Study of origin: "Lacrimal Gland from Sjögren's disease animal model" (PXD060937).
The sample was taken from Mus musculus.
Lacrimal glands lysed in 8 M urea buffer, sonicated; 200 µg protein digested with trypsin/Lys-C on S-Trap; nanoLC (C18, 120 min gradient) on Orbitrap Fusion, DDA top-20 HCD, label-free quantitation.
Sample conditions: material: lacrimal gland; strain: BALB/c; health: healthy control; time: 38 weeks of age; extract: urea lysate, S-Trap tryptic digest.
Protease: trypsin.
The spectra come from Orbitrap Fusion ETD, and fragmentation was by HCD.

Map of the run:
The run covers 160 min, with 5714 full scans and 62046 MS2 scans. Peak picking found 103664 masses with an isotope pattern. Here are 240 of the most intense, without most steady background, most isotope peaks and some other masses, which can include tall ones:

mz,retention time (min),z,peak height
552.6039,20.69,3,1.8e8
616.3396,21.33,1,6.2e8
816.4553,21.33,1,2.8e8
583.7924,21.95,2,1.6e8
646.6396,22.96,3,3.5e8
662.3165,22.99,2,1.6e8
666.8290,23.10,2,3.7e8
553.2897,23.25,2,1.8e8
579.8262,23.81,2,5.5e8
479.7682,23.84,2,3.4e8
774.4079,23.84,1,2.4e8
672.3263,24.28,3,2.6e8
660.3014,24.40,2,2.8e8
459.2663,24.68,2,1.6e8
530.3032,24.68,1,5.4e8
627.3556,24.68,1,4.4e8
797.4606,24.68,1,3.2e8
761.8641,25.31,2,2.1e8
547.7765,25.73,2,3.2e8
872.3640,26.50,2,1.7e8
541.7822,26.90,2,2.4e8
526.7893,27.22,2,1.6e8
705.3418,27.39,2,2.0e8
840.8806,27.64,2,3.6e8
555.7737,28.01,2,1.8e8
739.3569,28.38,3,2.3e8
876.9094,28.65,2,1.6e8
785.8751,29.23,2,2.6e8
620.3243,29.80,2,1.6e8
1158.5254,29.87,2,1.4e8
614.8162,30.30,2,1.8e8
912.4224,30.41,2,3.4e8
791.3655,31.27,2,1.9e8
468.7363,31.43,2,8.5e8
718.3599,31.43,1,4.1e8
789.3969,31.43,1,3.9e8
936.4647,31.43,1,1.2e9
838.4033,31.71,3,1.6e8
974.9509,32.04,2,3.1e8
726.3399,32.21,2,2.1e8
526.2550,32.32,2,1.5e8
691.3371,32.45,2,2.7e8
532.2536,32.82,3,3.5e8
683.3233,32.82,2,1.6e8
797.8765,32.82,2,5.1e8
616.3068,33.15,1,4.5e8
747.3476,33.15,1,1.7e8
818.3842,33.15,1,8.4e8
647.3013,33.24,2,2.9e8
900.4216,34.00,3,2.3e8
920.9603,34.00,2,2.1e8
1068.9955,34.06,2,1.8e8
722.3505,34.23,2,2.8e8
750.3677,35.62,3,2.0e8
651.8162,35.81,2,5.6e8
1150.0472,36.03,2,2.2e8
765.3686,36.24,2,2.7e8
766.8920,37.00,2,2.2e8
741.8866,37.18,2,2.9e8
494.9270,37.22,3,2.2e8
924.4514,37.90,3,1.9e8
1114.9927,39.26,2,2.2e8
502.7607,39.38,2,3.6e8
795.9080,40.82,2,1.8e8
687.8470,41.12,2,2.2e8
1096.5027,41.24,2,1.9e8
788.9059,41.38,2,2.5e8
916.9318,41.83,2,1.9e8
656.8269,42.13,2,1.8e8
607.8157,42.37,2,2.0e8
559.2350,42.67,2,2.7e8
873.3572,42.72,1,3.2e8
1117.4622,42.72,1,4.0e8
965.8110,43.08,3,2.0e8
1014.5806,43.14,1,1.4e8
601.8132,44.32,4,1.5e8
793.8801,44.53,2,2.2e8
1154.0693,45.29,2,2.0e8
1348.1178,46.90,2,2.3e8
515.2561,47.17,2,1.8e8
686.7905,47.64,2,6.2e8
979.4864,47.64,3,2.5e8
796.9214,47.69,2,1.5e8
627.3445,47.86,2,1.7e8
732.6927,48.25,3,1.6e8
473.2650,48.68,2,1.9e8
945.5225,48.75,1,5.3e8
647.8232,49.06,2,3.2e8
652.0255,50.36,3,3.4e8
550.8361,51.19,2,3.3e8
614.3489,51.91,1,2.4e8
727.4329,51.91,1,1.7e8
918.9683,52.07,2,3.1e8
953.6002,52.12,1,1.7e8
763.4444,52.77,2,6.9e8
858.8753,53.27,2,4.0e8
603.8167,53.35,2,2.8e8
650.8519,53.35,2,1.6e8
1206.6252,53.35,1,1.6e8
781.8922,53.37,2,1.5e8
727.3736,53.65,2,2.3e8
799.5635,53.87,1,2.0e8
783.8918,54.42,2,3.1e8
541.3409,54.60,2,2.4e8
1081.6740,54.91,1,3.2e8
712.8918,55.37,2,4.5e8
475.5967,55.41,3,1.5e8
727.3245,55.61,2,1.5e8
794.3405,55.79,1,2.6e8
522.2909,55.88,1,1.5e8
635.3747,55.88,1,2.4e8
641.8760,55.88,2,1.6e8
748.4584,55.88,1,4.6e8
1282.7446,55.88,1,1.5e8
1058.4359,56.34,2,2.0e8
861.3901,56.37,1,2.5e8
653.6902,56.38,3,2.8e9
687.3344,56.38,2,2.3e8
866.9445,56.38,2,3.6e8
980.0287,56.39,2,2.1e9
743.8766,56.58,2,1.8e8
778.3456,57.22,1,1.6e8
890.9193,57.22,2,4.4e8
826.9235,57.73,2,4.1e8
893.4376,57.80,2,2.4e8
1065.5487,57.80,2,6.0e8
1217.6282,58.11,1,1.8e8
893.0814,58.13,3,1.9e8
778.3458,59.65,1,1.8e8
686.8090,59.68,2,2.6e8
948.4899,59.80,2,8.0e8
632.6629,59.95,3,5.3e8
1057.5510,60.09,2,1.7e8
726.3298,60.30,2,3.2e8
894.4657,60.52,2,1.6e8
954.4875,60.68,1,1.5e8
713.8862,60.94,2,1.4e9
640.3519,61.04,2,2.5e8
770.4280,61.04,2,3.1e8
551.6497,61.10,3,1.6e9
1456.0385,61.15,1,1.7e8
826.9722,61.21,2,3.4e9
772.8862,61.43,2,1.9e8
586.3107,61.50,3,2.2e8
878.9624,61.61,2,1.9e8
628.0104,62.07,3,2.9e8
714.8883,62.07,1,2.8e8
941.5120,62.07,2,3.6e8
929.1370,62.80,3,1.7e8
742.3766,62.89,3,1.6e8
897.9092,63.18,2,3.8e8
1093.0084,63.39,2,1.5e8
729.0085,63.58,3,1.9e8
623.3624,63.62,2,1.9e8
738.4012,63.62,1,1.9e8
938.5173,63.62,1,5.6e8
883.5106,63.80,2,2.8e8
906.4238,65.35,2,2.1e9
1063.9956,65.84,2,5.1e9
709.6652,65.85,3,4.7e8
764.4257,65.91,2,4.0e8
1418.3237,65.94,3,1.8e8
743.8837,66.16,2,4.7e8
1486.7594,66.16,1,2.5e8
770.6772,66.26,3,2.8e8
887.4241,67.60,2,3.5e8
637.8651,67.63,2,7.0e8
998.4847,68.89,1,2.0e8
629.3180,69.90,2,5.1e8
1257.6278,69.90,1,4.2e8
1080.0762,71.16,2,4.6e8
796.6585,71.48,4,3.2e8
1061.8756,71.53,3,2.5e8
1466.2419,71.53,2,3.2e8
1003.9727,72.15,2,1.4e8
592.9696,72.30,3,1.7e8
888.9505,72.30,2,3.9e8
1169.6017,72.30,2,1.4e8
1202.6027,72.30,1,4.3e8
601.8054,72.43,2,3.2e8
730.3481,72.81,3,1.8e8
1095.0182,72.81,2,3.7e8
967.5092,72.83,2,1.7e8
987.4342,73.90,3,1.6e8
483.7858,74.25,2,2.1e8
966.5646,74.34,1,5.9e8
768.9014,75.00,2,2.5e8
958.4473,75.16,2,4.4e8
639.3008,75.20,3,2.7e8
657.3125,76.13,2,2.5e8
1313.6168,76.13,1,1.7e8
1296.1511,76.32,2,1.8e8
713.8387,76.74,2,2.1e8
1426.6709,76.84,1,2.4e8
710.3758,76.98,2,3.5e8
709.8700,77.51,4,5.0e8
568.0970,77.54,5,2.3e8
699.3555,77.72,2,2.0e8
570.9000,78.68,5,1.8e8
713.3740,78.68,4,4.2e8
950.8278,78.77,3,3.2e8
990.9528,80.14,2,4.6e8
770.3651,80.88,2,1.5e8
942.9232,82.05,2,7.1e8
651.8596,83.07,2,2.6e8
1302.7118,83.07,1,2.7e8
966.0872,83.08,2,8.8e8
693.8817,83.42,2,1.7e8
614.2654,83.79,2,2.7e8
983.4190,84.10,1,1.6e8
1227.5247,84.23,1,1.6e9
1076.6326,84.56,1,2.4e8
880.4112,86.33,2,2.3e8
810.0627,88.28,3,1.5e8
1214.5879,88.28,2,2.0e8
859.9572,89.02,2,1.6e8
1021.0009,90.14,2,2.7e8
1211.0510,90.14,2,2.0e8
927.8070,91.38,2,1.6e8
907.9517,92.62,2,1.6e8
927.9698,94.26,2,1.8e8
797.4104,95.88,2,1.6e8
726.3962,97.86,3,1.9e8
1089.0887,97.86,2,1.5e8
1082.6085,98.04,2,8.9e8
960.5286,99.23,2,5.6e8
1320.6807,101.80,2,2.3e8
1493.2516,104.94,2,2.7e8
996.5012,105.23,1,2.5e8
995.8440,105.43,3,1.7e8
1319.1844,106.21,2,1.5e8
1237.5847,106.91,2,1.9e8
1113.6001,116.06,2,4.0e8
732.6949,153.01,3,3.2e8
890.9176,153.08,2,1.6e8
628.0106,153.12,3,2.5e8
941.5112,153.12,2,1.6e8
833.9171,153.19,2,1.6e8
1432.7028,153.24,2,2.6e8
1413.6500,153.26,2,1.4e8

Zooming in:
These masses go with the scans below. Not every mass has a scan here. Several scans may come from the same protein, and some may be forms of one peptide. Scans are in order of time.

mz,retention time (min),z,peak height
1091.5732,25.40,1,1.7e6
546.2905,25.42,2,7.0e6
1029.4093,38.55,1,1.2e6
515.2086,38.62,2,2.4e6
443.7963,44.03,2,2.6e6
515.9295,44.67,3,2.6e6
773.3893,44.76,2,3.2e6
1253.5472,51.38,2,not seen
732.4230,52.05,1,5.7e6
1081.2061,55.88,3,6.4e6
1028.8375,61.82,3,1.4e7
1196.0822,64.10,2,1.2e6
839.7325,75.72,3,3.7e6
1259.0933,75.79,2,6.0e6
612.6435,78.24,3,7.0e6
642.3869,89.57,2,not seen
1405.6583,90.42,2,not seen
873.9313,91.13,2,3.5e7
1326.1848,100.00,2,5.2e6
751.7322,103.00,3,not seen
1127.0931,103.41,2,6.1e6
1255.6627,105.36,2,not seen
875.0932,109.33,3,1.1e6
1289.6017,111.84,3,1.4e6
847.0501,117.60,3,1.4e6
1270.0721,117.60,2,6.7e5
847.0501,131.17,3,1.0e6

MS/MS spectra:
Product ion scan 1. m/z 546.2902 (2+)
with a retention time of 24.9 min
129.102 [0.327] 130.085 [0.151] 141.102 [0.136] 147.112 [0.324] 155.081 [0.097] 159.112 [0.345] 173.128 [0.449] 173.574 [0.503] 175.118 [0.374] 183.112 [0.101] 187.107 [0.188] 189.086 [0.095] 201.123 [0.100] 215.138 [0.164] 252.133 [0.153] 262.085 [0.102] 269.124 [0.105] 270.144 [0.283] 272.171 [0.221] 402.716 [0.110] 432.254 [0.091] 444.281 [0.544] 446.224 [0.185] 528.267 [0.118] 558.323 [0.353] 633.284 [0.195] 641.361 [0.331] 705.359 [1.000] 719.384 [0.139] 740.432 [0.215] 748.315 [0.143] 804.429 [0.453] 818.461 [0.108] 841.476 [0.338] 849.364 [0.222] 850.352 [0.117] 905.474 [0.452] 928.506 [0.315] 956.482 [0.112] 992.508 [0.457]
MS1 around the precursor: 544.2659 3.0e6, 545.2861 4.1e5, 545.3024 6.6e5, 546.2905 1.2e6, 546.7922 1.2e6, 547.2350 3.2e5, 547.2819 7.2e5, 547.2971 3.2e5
Suggested sequence: VSTVM(ox)NPSIK (99%)
Annotated peaks: 129.102 -> y1-H2O | 130.085 -> y1-NH3 | 147.112 -> y1 | 159.112 -> a2 | 173.128 -> internal TV-CO | 183.112 -> internal TV-H2O | 187.107 -> b2 | 189.086 -> internal ST | 201.123 -> internal TV | 262.085 -> internal M(ox)N | 270.144 -> b3-H2O | 402.716 -> y7++ | 444.281 -> y4 | 558.323 -> y5 | 641.361 -> y6-CH4SO | 705.359 -> y6 | 740.432 -> y7-CH4SO | 804.429 -> y7 | 841.476 -> y8-CH4SO | 905.474 -> y8 | 928.506 -> y9-CH4SO | 992.508 -> y9

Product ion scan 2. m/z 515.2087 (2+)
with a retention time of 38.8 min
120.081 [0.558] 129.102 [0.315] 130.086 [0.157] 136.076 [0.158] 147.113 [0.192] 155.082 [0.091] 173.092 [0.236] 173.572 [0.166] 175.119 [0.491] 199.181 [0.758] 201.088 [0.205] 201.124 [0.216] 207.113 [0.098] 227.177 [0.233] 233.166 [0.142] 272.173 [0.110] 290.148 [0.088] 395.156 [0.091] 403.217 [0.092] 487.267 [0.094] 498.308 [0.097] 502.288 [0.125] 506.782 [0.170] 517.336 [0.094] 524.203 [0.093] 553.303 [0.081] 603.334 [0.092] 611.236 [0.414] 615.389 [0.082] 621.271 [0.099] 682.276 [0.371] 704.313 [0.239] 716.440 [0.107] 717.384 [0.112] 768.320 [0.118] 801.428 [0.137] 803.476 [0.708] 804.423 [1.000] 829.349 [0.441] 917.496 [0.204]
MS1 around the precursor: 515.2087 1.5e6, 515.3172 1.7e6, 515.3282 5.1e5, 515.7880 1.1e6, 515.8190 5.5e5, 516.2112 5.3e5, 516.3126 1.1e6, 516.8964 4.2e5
Suggested sequence: AEFASEAC(mmts)R (99%)
Annotated peaks: 120.081 -> Imm-F | 173.092 -> a2 | 175.119 -> y1 | 201.088 -> b2 | 395.156 -> y3 | 524.203 -> y4 | 611.236 -> y5 | 682.276 -> y6 | 829.349 -> y7

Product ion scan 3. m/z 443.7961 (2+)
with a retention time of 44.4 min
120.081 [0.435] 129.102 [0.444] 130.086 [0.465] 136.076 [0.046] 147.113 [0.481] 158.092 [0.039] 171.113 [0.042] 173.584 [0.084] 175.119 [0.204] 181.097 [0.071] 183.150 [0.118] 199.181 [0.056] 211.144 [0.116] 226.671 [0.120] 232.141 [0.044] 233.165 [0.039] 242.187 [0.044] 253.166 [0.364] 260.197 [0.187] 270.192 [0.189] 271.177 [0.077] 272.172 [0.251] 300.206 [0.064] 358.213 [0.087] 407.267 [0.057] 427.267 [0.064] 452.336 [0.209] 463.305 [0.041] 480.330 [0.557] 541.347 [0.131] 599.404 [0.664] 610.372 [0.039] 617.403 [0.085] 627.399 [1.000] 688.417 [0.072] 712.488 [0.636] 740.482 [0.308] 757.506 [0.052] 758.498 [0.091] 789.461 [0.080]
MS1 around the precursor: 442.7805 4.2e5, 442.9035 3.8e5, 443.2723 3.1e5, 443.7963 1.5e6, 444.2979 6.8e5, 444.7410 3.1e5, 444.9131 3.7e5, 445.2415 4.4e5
Suggested sequence: IRPIFLK (30%) / IRPLFLK (30%) / LRPLFIK (30%)
Annotated peaks for the leading candidate: 120.081 -> Imm-F | 129.102 -> y1-H2O | 130.086 -> y1-NH3 | 147.113 -> y1 | 183.150 -> internal PI-CO | 211.144 -> internal PI | 242.187 -> y2-H2O | 253.166 -> b2-NH3 | 260.197 -> y2 | 270.192 -> b2 | 358.213 -> internal PIF | 407.267 -> y3 | 452.336 -> a4 | 463.305 -> b4-NH3 | 480.330 -> b4 | 599.404 -> a5 | 610.372 -> b5-NH3 | 617.403 -> y5 | 627.399 -> b5 | 712.488 -> a6 | 740.482 -> b6

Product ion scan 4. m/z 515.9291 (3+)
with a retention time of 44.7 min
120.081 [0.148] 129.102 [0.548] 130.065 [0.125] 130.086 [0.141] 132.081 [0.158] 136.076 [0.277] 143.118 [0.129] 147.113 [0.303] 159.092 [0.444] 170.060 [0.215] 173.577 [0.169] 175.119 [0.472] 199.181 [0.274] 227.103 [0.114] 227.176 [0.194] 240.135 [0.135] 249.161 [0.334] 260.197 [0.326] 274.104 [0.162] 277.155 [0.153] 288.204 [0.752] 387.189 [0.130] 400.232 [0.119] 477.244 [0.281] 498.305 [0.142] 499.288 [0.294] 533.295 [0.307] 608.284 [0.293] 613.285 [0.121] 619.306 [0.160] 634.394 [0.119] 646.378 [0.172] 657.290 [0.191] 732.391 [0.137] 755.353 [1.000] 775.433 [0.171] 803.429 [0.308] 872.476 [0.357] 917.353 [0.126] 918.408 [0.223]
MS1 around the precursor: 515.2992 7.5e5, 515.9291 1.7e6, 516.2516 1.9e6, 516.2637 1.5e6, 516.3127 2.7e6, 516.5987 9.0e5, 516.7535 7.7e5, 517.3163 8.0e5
Suggested sequence: WTEKEPEISADLK (99%)
Annotated peaks: 129.102 -> y1-H2O | 130.086 -> y1-NH3 | 147.113 -> y1 | 159.092 -> Imm-W | 260.197 -> y2 | 274.104 -> internal SAD | 387.189 -> internal EKE | 533.295 -> y5 | 613.285 -> internal PEISAD | 646.378 -> y6 | 657.290 -> b5-NH3 | 872.476 -> y8

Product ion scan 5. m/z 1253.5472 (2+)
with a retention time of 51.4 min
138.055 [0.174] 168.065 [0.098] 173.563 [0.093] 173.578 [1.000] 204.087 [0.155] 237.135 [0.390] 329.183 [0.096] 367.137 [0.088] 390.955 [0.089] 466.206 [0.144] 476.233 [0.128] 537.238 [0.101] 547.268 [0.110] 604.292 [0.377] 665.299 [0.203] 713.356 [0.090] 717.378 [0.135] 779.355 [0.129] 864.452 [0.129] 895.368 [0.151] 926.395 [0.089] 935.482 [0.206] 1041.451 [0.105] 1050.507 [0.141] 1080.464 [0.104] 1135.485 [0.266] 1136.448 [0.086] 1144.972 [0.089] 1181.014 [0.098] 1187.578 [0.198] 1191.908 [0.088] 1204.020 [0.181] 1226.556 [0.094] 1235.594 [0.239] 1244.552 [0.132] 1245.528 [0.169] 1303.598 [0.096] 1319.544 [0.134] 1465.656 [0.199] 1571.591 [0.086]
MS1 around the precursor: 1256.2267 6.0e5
Suggested sequence: VHNDAQNFDYDHDAFLGAEEAK (99%)
Annotated peaks: 237.135 -> b2 | 329.183 -> y3-H2O | 367.137 -> internal HND | 466.206 -> b4 | 476.233 -> y4 | 537.238 -> b5 | 547.268 -> y5 | 604.292 -> y6 | 665.299 -> b6 | 717.378 -> y7 | 779.355 -> b7 | 864.452 -> y8 | 895.368 -> b15++ | 926.395 -> b8 | 935.482 -> y9 | 1041.451 -> b9 | 1050.507 -> y10 | 1080.464 -> b19++ | 1135.485 -> y20++ | 1136.448 -> b20-NH3++ | 1144.972 -> b20++ | 1187.578 -> y11 | 1204.020 -> y21++ | 1244.552 -> prec-H2O++ | 1319.544 -> b11 | 1465.656 -> y13 | 1571.591 -> b13

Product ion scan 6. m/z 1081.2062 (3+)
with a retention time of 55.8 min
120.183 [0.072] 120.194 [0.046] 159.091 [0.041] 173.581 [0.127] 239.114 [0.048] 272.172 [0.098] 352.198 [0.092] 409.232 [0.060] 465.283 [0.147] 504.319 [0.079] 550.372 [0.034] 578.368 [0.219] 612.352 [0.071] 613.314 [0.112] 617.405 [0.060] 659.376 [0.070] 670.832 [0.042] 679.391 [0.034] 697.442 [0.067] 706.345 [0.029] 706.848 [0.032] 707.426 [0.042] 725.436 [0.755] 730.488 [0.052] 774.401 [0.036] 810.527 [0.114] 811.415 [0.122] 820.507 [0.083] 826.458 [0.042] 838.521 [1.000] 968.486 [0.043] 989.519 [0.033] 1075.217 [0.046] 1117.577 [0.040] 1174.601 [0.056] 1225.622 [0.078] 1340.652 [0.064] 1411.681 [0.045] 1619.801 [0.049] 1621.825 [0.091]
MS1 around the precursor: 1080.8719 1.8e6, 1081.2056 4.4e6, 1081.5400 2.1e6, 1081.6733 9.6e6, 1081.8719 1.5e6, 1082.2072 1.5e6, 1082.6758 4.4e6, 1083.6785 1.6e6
Suggested sequence: unidentified

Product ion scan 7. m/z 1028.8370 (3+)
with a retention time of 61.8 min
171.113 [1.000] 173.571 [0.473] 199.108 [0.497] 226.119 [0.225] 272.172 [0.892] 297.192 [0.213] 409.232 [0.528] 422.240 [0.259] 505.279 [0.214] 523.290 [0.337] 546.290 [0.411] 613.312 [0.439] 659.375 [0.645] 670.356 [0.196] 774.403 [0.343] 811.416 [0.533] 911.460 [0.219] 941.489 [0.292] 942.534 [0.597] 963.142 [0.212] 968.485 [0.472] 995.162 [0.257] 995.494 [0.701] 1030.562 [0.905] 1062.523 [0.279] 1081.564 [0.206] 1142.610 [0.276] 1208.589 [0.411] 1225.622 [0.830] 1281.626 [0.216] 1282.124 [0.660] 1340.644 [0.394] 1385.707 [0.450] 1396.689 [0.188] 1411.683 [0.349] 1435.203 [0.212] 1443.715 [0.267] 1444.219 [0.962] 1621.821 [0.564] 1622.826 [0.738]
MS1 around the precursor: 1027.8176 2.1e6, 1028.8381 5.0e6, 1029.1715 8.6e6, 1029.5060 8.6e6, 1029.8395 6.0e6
Suggested sequence: AENLIYWITEEFSKAQVTTIENAEER (60%)
Annotated peaks: 523.290 -> b5-H2O | 1062.523 -> y9 | 1225.622 -> b21-NH3++ | 1282.124 -> b22-H2O++ | 1385.707 -> y23++

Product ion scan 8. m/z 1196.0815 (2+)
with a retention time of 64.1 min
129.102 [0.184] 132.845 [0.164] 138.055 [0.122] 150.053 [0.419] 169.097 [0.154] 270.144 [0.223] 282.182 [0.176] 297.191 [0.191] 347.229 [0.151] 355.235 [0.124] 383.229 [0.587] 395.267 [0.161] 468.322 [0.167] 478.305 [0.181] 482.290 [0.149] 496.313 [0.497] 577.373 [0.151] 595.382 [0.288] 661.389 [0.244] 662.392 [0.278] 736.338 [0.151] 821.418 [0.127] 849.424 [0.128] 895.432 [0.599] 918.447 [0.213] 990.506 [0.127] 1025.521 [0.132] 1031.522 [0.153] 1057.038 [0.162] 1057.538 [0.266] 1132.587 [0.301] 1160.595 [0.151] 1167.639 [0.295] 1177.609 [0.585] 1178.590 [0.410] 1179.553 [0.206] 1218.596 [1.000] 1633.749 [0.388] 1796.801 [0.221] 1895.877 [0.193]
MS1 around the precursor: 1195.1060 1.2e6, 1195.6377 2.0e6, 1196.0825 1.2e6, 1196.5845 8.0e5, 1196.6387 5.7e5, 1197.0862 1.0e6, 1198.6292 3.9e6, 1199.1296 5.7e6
Suggested sequence: TPALIVYGDQDPMGSSSFQHLK (90%)
Annotated peaks: 129.102 -> y1-H2O | 270.144 -> b3 | 282.182 -> internal PAL | 355.235 -> a4 | 383.229 -> b4 | 395.267 -> internal PALI | 468.322 -> a5 | 478.305 -> b5-H2O | 496.313 -> b5 | 577.373 -> b6-H2O | 595.382 -> b6 | 990.506 -> y9 | 1218.596 -> y11 | 1633.749 -> y15 | 1796.801 -> y16 | 1895.877 -> y17

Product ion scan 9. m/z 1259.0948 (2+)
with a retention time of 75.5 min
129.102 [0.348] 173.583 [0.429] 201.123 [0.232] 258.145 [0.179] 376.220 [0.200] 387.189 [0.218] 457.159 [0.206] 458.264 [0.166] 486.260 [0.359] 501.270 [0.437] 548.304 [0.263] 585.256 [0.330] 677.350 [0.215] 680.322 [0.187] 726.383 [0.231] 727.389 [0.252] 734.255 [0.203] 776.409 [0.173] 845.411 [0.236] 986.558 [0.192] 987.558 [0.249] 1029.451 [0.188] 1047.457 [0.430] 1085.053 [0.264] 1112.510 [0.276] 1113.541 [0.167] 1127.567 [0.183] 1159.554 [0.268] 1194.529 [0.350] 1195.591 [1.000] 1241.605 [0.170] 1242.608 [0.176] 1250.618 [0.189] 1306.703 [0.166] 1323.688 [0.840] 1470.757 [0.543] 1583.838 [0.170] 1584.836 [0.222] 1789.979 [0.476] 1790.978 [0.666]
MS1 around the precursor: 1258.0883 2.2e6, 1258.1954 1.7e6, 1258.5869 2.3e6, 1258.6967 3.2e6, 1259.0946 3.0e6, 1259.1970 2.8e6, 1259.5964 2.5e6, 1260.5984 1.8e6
Suggested sequence: SIC(mmts)PDDEKIFPVTSYVETATQK (90%)
Annotated peaks: 129.102 -> y1-H2O | 201.123 -> b2 | 258.145 -> y2-NH3 | 376.220 -> y3 | 457.159 -> internal PDDE | 486.260 -> internal DEKI | 548.304 -> y5 | 585.256 -> internal PDDEK | 677.350 -> y6 | 776.409 -> y7 | 1029.451 -> b9-H2O | 1047.457 -> b9 | 1127.567 -> y10 | 1194.529 -> b10 | 1323.688 -> y12 | 1470.757 -> y13 | 1583.838 -> y14 | 1584.836 -> y14 isotope

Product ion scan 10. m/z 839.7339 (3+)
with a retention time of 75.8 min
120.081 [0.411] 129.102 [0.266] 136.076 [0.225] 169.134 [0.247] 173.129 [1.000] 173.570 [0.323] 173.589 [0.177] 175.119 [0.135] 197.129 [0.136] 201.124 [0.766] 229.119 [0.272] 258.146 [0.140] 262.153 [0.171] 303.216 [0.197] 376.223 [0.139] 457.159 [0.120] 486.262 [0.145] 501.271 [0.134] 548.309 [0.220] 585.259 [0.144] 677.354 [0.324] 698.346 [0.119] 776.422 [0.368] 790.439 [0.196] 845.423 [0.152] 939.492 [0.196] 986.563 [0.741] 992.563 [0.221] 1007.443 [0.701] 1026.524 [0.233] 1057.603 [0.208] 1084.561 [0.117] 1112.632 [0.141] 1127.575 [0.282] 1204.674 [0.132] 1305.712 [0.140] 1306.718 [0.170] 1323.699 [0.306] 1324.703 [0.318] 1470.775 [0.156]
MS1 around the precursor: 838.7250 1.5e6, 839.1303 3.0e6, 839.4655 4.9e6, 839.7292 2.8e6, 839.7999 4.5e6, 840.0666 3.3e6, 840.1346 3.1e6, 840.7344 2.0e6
Same neutral mass as scan 9, in a different charge state and at about the same time. Recurring here: scan 9's b2, y3, y5, y6, y7, y10, y12 and y13.
Suggested sequence: SIC(mmts)PDDEKIFPVTSYVETATQK (99%)
Annotated peaks: 120.081 -> Imm-F | 136.076 -> Imm-Y | 173.129 -> a2 | 197.129 -> internal PV | 201.124 -> b2 | 258.146 -> y2-NH3 | 376.223 -> y3 | 457.159 -> internal PDDE | 548.309 -> y5 | 585.259 -> internal PDDEK | 677.354 -> y6 | 698.346 -> internal PDDEKI | 776.422 -> y7 | 939.492 -> y8 | 1026.524 -> y9 | 1084.561 -> y19++ | 1127.575 -> y10 | 1305.712 -> y12-H2O | 1306.718 -> y12-H2O isotope | 1323.699 -> y12 | 1324.703 -> y12 isotope | 1470.775 -> y13
Further peaks fit a co-eluting peptide: VETGVLKPGMVVTFAPVNVTTEVK, 3+, precursor 839.13. Ions: 229.119 -> b2 | 486.262 -> b5 | 790.439 -> y7 | 986.563 -> y9 | 1057.603 -> y10 | 1204.674 -> y11

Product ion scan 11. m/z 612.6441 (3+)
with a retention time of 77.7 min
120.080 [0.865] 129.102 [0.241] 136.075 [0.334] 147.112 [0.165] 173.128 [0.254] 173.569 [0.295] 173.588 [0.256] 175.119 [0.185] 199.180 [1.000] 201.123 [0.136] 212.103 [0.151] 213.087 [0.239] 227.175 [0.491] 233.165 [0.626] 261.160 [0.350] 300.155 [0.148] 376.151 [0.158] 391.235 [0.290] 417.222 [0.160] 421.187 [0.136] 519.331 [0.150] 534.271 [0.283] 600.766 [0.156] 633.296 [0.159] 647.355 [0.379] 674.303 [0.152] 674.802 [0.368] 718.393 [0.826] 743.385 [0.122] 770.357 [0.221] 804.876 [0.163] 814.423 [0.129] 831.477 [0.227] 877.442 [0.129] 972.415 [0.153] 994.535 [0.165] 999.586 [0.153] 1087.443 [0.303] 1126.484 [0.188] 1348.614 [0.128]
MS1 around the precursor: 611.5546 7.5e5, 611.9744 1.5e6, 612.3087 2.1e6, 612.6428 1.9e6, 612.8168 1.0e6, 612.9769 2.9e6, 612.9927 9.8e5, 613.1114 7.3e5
Suggested sequence: LILADALC(mmts)YAHTFNPK (90%)
Annotated peaks: 120.080 -> Imm-F | 129.102 -> y1-H2O | 136.075 -> Imm-Y | 147.112 -> y1 | 199.180 -> a2 | 227.175 -> b2 | 300.155 -> internal LAD | 743.385 -> y6 | 814.423 -> y7 | 1126.484 -> y9
Further peaks fit a co-eluting peptide: ILFIFIDSDHTDNQR, 3+, precursor 611.97. Ions: 175.119 -> y1 | 417.222 -> y3 | 633.296 -> y5 | 770.357 -> y6 | 972.415 -> y8 | 1087.443 -> y9

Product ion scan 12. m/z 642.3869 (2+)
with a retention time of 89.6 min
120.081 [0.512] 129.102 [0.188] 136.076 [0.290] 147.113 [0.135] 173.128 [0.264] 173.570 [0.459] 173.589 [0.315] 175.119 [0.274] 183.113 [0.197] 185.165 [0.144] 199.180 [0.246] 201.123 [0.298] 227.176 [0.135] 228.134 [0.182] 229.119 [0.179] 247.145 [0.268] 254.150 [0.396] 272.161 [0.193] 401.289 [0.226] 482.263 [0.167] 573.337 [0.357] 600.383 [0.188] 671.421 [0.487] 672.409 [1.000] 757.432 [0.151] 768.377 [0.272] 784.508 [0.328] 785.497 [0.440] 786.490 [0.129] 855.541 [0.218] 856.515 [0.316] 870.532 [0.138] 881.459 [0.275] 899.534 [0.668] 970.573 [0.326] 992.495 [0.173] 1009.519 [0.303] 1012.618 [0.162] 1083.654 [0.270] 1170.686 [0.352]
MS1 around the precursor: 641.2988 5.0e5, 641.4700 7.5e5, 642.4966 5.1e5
Suggested sequence: ISALNIVGDLLR (99%)
Annotated peaks: 173.128 -> a2 | 175.119 -> y1 | 183.113 -> b2-H2O | 199.180 -> internal LL-CO | 201.123 -> b2 | 227.176 -> internal LL | 228.134 -> internal LN | 229.119 -> internal DL | 254.150 -> b3-H2O | 272.161 -> b3 | 401.289 -> y3 | 482.263 -> b5-NH3 | 573.337 -> y5 | 672.409 -> y6 | 785.497 -> y7 | 899.534 -> y8 | 1012.618 -> y9 | 1083.654 -> y10 | 1170.686 -> y11

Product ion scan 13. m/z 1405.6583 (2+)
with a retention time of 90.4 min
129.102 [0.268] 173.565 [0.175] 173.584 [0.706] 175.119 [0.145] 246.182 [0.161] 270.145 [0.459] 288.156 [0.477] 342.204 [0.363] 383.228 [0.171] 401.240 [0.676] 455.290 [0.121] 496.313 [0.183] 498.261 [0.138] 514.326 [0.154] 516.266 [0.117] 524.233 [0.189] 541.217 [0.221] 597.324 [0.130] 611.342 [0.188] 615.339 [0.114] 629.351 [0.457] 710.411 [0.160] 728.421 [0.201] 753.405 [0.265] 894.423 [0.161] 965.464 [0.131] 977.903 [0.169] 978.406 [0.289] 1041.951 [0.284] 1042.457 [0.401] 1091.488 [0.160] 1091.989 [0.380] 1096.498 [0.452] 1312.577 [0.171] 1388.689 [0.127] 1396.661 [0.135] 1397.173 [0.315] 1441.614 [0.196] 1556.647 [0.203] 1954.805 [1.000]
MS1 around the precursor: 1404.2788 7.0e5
Suggested sequence: SSILLDVKPWDDETDMAQLETC(mmts)VR (99%)
Annotated peaks: 175.119 -> y1 | 270.145 -> b3-H2O | 288.156 -> b3 | 342.204 -> internal LLD | 383.228 -> b4-H2O | 401.240 -> b4 | 455.290 -> internal ILLD | 496.313 -> b5-H2O | 514.326 -> b5 | 524.233 -> y4 | 611.342 -> b6-H2O | 629.351 -> b6 | 710.411 -> b7-H2O | 728.421 -> b7 | 894.423 -> y7 | 965.464 -> y8 | 977.903 -> y16++ | 978.406 -> y16++ isotope | 1041.951 -> y17++ | 1042.457 -> y17++ isotope | 1091.488 -> y18++ | 1091.989 -> y18++ isotope | 1096.498 -> y9 | 1312.577 -> y11 | 1396.661 -> prec-H2O++ | 1397.173 -> prec-H2O++ isotope | 1441.614 -> y12 | 1556.647 -> y13 | 1954.805 -> y16

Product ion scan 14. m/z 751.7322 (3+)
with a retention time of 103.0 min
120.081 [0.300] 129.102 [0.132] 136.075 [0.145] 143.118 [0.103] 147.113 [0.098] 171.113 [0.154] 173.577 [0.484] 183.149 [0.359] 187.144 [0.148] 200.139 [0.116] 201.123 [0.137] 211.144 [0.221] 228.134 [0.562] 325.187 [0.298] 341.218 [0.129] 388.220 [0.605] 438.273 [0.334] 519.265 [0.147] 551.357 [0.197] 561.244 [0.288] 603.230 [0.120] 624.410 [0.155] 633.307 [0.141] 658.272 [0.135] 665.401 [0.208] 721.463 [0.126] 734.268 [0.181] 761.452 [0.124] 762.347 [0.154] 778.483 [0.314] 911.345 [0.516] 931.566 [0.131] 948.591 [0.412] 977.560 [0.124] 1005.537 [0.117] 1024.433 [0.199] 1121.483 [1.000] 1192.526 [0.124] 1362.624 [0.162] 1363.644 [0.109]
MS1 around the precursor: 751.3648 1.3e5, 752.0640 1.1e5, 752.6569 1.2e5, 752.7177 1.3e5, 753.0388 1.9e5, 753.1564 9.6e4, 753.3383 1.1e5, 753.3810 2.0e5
Suggested sequence: LNLPINIIGLAPLC(mmts)ENMPSGK (99%)
Annotated peaks: 129.102 -> y1-H2O | 143.118 -> internal IG-CO | 147.113 -> y1 | 171.113 -> internal IG | 183.149 -> internal LP-CO | 200.139 -> a2 | 211.144 -> internal LP | 228.134 -> b2 | 325.187 -> internal NLP | 341.218 -> b3 | 388.220 -> y4 | 438.273 -> b4 | 519.265 -> y5 | 551.357 -> b5 | 561.244 -> y10++ | 603.230 -> internal PLC(mmts)EN | 633.307 -> y6 | 665.401 -> b6 | 734.268 -> internal PLC(mmts)ENM | 761.452 -> b7-NH3 | 762.347 -> y7 | 778.483 -> b7 | 911.345 -> y8 | 931.566 -> b9-NH3 | 948.591 -> b9 | 1024.433 -> y9 | 1121.483 -> y10 | 1192.526 -> y11 | 1362.624 -> y13

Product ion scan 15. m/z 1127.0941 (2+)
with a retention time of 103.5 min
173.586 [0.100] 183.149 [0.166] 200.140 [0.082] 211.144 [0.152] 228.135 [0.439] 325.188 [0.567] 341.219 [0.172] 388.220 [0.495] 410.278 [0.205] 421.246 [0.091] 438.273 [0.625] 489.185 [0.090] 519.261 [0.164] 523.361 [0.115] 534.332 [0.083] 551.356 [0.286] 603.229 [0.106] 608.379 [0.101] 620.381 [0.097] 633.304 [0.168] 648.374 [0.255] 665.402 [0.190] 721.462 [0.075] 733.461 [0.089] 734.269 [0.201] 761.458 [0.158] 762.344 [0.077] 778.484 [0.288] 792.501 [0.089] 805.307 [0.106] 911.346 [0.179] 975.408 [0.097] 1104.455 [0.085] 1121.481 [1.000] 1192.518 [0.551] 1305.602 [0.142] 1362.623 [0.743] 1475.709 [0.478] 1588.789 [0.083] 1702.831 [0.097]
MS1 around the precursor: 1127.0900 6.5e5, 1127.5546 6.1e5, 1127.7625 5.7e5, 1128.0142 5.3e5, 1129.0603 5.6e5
Same neutral mass as scan 14, at another charge and at about the same time. The peaks in common include scan 14's y4, y5, y6, y7, y8, y10, y11 and y13.
Suggested sequence: LNLPINIIGLAPLC(mmts)ENMPSGK (99%)
Annotated peaks: 183.149 -> internal LP-CO | 200.140 -> a2 | 211.144 -> internal LP | 228.135 -> b2 | 325.188 -> internal NLP | 341.219 -> b3 | 388.220 -> y4 | 410.278 -> a4 | 421.246 -> b4-NH3 | 438.273 -> b4 | 489.185 -> internal PLC(mmts)E | 519.261 -> y5 | 523.361 -> a5 | 534.332 -> b5-NH3 | 551.356 -> b5 | 603.229 -> internal PLC(mmts)EN | 608.379 -> internal PINIIG | 633.304 -> y6 | 648.374 -> b6-NH3 | 665.402 -> b6 | 734.269 -> internal PLC(mmts)ENM | 761.458 -> b7-NH3 | 762.344 -> y7 | 778.484 -> b7 | 911.346 -> y8 | 1104.455 -> y10-NH3 | 1121.481 -> y10 | 1192.518 -> y11 | 1305.602 -> y12 | 1362.623 -> y13 | 1475.709 -> y14 | 1588.789 -> y15 | 1702.831 -> y16

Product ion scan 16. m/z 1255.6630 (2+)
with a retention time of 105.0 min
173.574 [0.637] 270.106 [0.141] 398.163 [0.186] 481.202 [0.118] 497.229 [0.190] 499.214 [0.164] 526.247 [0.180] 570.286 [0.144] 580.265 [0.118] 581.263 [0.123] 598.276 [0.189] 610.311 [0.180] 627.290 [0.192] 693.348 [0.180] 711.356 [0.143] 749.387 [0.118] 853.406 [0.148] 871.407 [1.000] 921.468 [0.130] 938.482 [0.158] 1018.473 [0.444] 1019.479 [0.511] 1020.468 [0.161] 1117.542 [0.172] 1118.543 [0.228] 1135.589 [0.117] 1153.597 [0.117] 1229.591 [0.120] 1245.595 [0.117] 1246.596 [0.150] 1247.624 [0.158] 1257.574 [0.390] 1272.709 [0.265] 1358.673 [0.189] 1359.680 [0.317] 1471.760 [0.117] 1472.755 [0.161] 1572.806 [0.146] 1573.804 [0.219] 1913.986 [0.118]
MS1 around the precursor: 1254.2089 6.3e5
Suggested sequence: TPGDQVLNLTILQVFPFTYESK (99%)
Annotated peaks: 270.106 -> internal PGD | 398.163 -> internal PGDQ | 481.202 -> b5-H2O | 497.229 -> internal PGDQV | 526.247 -> y4 | 580.265 -> b6-H2O | 598.276 -> b6 | 610.311 -> internal PGDQVL | 627.290 -> y5 | 693.348 -> b7-H2O | 711.356 -> b7 | 853.406 -> y7-H2O | 871.407 -> y7 | 938.482 -> b9 | 1018.473 -> y8 | 1019.479 -> y8 isotope | 1117.542 -> y9 | 1118.543 -> y9 isotope | 1135.589 -> b11-NH3 | 1245.595 -> y10 | 1246.596 -> y10 isotope | 1358.673 -> y11 | 1471.760 -> y12 | 1472.755 -> y12 isotope | 1572.806 -> y13 | 1573.804 -> y13 isotope

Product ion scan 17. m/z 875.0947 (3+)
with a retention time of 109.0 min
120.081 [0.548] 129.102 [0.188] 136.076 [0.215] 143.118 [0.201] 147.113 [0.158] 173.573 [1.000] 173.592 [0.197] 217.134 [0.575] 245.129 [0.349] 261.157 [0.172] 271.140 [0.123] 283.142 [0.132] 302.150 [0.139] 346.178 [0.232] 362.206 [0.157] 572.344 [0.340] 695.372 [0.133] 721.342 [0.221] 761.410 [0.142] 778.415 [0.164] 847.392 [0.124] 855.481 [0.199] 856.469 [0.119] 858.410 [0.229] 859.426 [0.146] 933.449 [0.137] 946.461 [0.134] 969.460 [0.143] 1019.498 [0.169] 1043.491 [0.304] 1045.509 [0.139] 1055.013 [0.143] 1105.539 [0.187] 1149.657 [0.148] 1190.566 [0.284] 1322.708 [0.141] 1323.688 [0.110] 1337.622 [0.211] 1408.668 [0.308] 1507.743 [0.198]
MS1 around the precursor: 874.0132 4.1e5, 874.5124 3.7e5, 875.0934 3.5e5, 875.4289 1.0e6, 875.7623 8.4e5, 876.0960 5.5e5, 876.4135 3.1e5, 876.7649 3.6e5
Suggested sequence: GLPFTATAEEVVAFFGQHC(mmts)PITGGK (90%)
Annotated peaks: 120.081 -> Imm-F | 129.102 -> y1-H2O | 143.118 -> a2 | 147.113 -> y1 | 217.134 -> internal PF-CO | 245.129 -> internal PF | 261.157 -> y3 | 346.178 -> internal PFT | 362.206 -> y4 | 572.344 -> y6 | 721.342 -> y7 | 858.410 -> y8 | 859.426 -> y16-H2O++ | 1043.491 -> y10 | 1045.509 -> y20-H2O++ | 1190.566 -> y11 | 1337.622 -> y12 | 1408.668 -> y13 | 1507.743 -> y14

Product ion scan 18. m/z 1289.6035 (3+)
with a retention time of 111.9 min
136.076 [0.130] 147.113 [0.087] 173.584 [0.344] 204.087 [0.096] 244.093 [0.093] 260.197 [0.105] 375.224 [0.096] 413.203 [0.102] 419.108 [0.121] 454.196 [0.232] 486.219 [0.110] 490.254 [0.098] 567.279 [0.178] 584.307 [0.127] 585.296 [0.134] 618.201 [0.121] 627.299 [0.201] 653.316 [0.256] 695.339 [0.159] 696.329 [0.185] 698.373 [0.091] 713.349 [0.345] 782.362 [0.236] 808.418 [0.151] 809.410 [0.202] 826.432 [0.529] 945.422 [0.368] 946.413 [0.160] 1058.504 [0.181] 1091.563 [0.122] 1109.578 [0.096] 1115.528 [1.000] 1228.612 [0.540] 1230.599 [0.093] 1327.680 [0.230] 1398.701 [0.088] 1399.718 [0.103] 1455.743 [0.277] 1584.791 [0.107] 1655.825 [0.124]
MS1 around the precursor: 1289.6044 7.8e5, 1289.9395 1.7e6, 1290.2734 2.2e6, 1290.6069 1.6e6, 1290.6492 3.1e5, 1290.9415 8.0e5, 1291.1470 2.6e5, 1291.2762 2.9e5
Suggested sequence: QVQDLELPSVEVDPC(mmts)GDAQAAAEGAVLGLYEYDDLK (99%)
Annotated peaks: 136.076 -> Imm-Y | 147.113 -> y1 | 244.093 -> internal QD | 260.197 -> y2 | 375.224 -> y3 | 413.203 -> internal PSVE | 419.108 -> internal DPC(mmts)G | 454.196 -> b4-NH3 | 486.219 -> internal QDLE | 490.254 -> y4 | 567.279 -> b5-NH3 | 584.307 -> b5 | 618.201 -> internal PC(mmts)GDAQ | 627.299 -> internal PSVEVD | 653.316 -> y5 | 695.339 -> b6-H2O | 696.329 -> b6-NH3 | 713.349 -> b6 | 782.362 -> y6 | 808.418 -> b7-H2O | 809.410 -> b7-NH3 | 826.432 -> b7 | 945.422 -> y7 | 1058.504 -> y8 | 1091.563 -> b10-H2O | 1109.578 -> b10 | 1115.528 -> y9 | 1228.612 -> y10 | 1327.680 -> y11 | 1398.701 -> y12 | 1455.743 -> y13 | 1584.791 -> y14 | 1655.825 -> y15

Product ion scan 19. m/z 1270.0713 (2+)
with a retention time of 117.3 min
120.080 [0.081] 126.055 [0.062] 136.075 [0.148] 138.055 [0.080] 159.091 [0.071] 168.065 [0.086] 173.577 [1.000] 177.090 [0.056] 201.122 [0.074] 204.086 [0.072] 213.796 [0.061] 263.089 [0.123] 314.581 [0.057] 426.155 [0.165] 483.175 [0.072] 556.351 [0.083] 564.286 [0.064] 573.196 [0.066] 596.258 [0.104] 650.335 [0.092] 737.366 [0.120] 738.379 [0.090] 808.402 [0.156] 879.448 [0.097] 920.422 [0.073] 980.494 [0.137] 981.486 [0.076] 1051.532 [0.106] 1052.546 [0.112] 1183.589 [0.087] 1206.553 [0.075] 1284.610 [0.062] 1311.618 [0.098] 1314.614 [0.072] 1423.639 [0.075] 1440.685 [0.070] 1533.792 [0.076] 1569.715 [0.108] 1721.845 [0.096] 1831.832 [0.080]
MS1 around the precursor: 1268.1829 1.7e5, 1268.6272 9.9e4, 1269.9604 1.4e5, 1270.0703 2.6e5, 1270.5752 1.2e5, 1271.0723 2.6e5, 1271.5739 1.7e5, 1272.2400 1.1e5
Suggested sequence: LC(mmts)YVALDFEQEMATAASSSSLEK (90%)
Annotated peaks: 120.080 -> Imm-F | 136.075 -> Imm-Y | 263.089 -> b2 | 426.155 -> b3 | 483.175 -> internal C(mmts)YVA | 596.258 -> b5 | 650.335 -> y6 | 737.366 -> y7 | 808.402 -> y8 | 879.448 -> y9 | 980.494 -> y10 | 1051.532 -> y11 | 1311.618 -> y13

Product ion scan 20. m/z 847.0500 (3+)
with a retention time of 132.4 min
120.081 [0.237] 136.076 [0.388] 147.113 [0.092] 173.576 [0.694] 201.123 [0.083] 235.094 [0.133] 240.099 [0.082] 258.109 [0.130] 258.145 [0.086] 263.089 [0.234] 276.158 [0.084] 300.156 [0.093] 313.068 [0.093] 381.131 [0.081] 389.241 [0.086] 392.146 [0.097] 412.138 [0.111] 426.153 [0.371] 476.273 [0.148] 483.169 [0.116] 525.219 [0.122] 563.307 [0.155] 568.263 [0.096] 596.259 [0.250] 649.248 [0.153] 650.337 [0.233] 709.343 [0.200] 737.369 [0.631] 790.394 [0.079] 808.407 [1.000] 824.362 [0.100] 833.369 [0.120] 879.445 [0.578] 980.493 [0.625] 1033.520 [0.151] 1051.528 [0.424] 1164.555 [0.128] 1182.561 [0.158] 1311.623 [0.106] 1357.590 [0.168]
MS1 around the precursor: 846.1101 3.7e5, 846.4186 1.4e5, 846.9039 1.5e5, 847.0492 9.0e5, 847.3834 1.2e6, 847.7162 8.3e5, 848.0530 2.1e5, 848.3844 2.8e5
Same neutral mass as scan 19, at another charge, but 15 min later. The peaks in common include scan 19's b5, y6, y7, y8, y9, y10, y11 and y13.
Suggested sequence: LC(mmts)YVALDFEQEMATAASSSSLEK (99%)
Annotated peaks: 120.081 -> Imm-F | 136.076 -> Imm-Y | 147.113 -> y1 | 201.123 -> internal SL | 235.094 -> a2 | 240.099 -> internal EQ-H2O | 258.109 -> internal EQ | 258.145 -> y2-H2O | 263.089 -> b2 | 276.158 -> y2 | 300.156 -> internal ALD | 313.068 -> internal C(mmts)Y | 389.241 -> y3 | 392.146 -> internal DFE | 412.138 -> internal C(mmts)YV | 426.153 -> b3 | 476.273 -> y4 | 525.219 -> b4 | 563.307 -> y5 | 568.263 -> a5 | 596.259 -> b5 | 650.337 -> y6 | 709.343 -> b6 | 737.369 -> y7 | 790.394 -> y8-H2O | 808.407 -> y8 | 879.445 -> y9 | 980.493 -> y10 | 1033.520 -> y11-H2O | 1051.528 -> y11 | 1164.555 -> y12-H2O | 1182.561 -> y12 | 1311.623 -> y13 | 1357.590 -> b11

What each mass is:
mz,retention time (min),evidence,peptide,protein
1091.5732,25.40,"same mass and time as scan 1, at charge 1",VSTVM(ox)NPSIK,Sval2
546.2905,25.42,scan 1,VSTVM(ox)NPSIK,Sval2
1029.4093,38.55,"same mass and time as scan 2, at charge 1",AEFASEAC(mmts)R,Selenof
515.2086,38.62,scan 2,AEFASEAC(mmts)R,Selenof
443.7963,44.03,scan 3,IRPIFLK (I or L uncertain),Reep5
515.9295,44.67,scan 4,WTEKEPEISADLK,Esp18
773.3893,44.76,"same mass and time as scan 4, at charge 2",WTEKEPEISADLK,Esp18
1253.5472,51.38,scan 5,VHNDAQNFDYDHDAFLGAEEAK,Calu
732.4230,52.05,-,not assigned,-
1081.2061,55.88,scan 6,not assigned,-
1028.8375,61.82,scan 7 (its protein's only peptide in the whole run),AENLIYWITEEFSKAQVTTIENAEER (uncertain),"Fsip2, if the peptide is right (rests on one peptide)"
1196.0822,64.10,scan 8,TPALIVYGDQDPMGSSSFQHLK,Abhd14b
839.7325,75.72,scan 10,SIC(mmts)PDDEKIFPVTSYVETATQK,Sval2
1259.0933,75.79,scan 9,SIC(mmts)PDDEKIFPVTSYVETATQK,Sval2
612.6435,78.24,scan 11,LILADALC(mmts)YAHTFNPK,Lap3
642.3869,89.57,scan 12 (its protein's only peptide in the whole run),ISALNIVGDLLR,Nde1 (or a close relative) (rests on one peptide)
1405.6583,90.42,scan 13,SSILLDVKPWDDETDMAQLETC(mmts)VR,Eef1d
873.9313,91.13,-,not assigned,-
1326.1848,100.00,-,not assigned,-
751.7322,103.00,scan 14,LNLPINIIGLAPLC(mmts)ENMPSGK,Lap3
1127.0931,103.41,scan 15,LNLPINIIGLAPLC(mmts)ENMPSGK,Lap3
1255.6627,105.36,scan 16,TPGDQVLNLTILQVFPFTYESK,Atp9a
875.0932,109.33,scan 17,GLPFTATAEEVVAFFGQHC(mmts)PITGGK,Esrp1
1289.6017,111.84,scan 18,QVQDLELPSVEVDPC(mmts)GDAQAAAEGAVLGLYEYDDLK,Lap3
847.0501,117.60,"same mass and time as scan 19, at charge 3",LC(mmts)YVALDFEQEMATAASSSSLEK,Actg1 (or a close relative)
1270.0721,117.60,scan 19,LC(mmts)YVALDFEQEMATAASSSSLEK,Actg1 (or a close relative)
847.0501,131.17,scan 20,LC(mmts)YVALDFEQEMATAASSSSLEK,Actg1 (or a close relative)

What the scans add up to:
- Scans 1, 9 and 10: 2 peptides of Prolactin-induced protein (Sval2, Q99N75). These scans cover residues 69-78 and 119-140 of its 144 residues.
- Scans 11, 14, 15 and 18: 3 peptides of Cytosol aminopeptidase (Lap3, Q9CPY7). These scans cover residues 131-166, 322-342 and 369-384 of its 519 residues.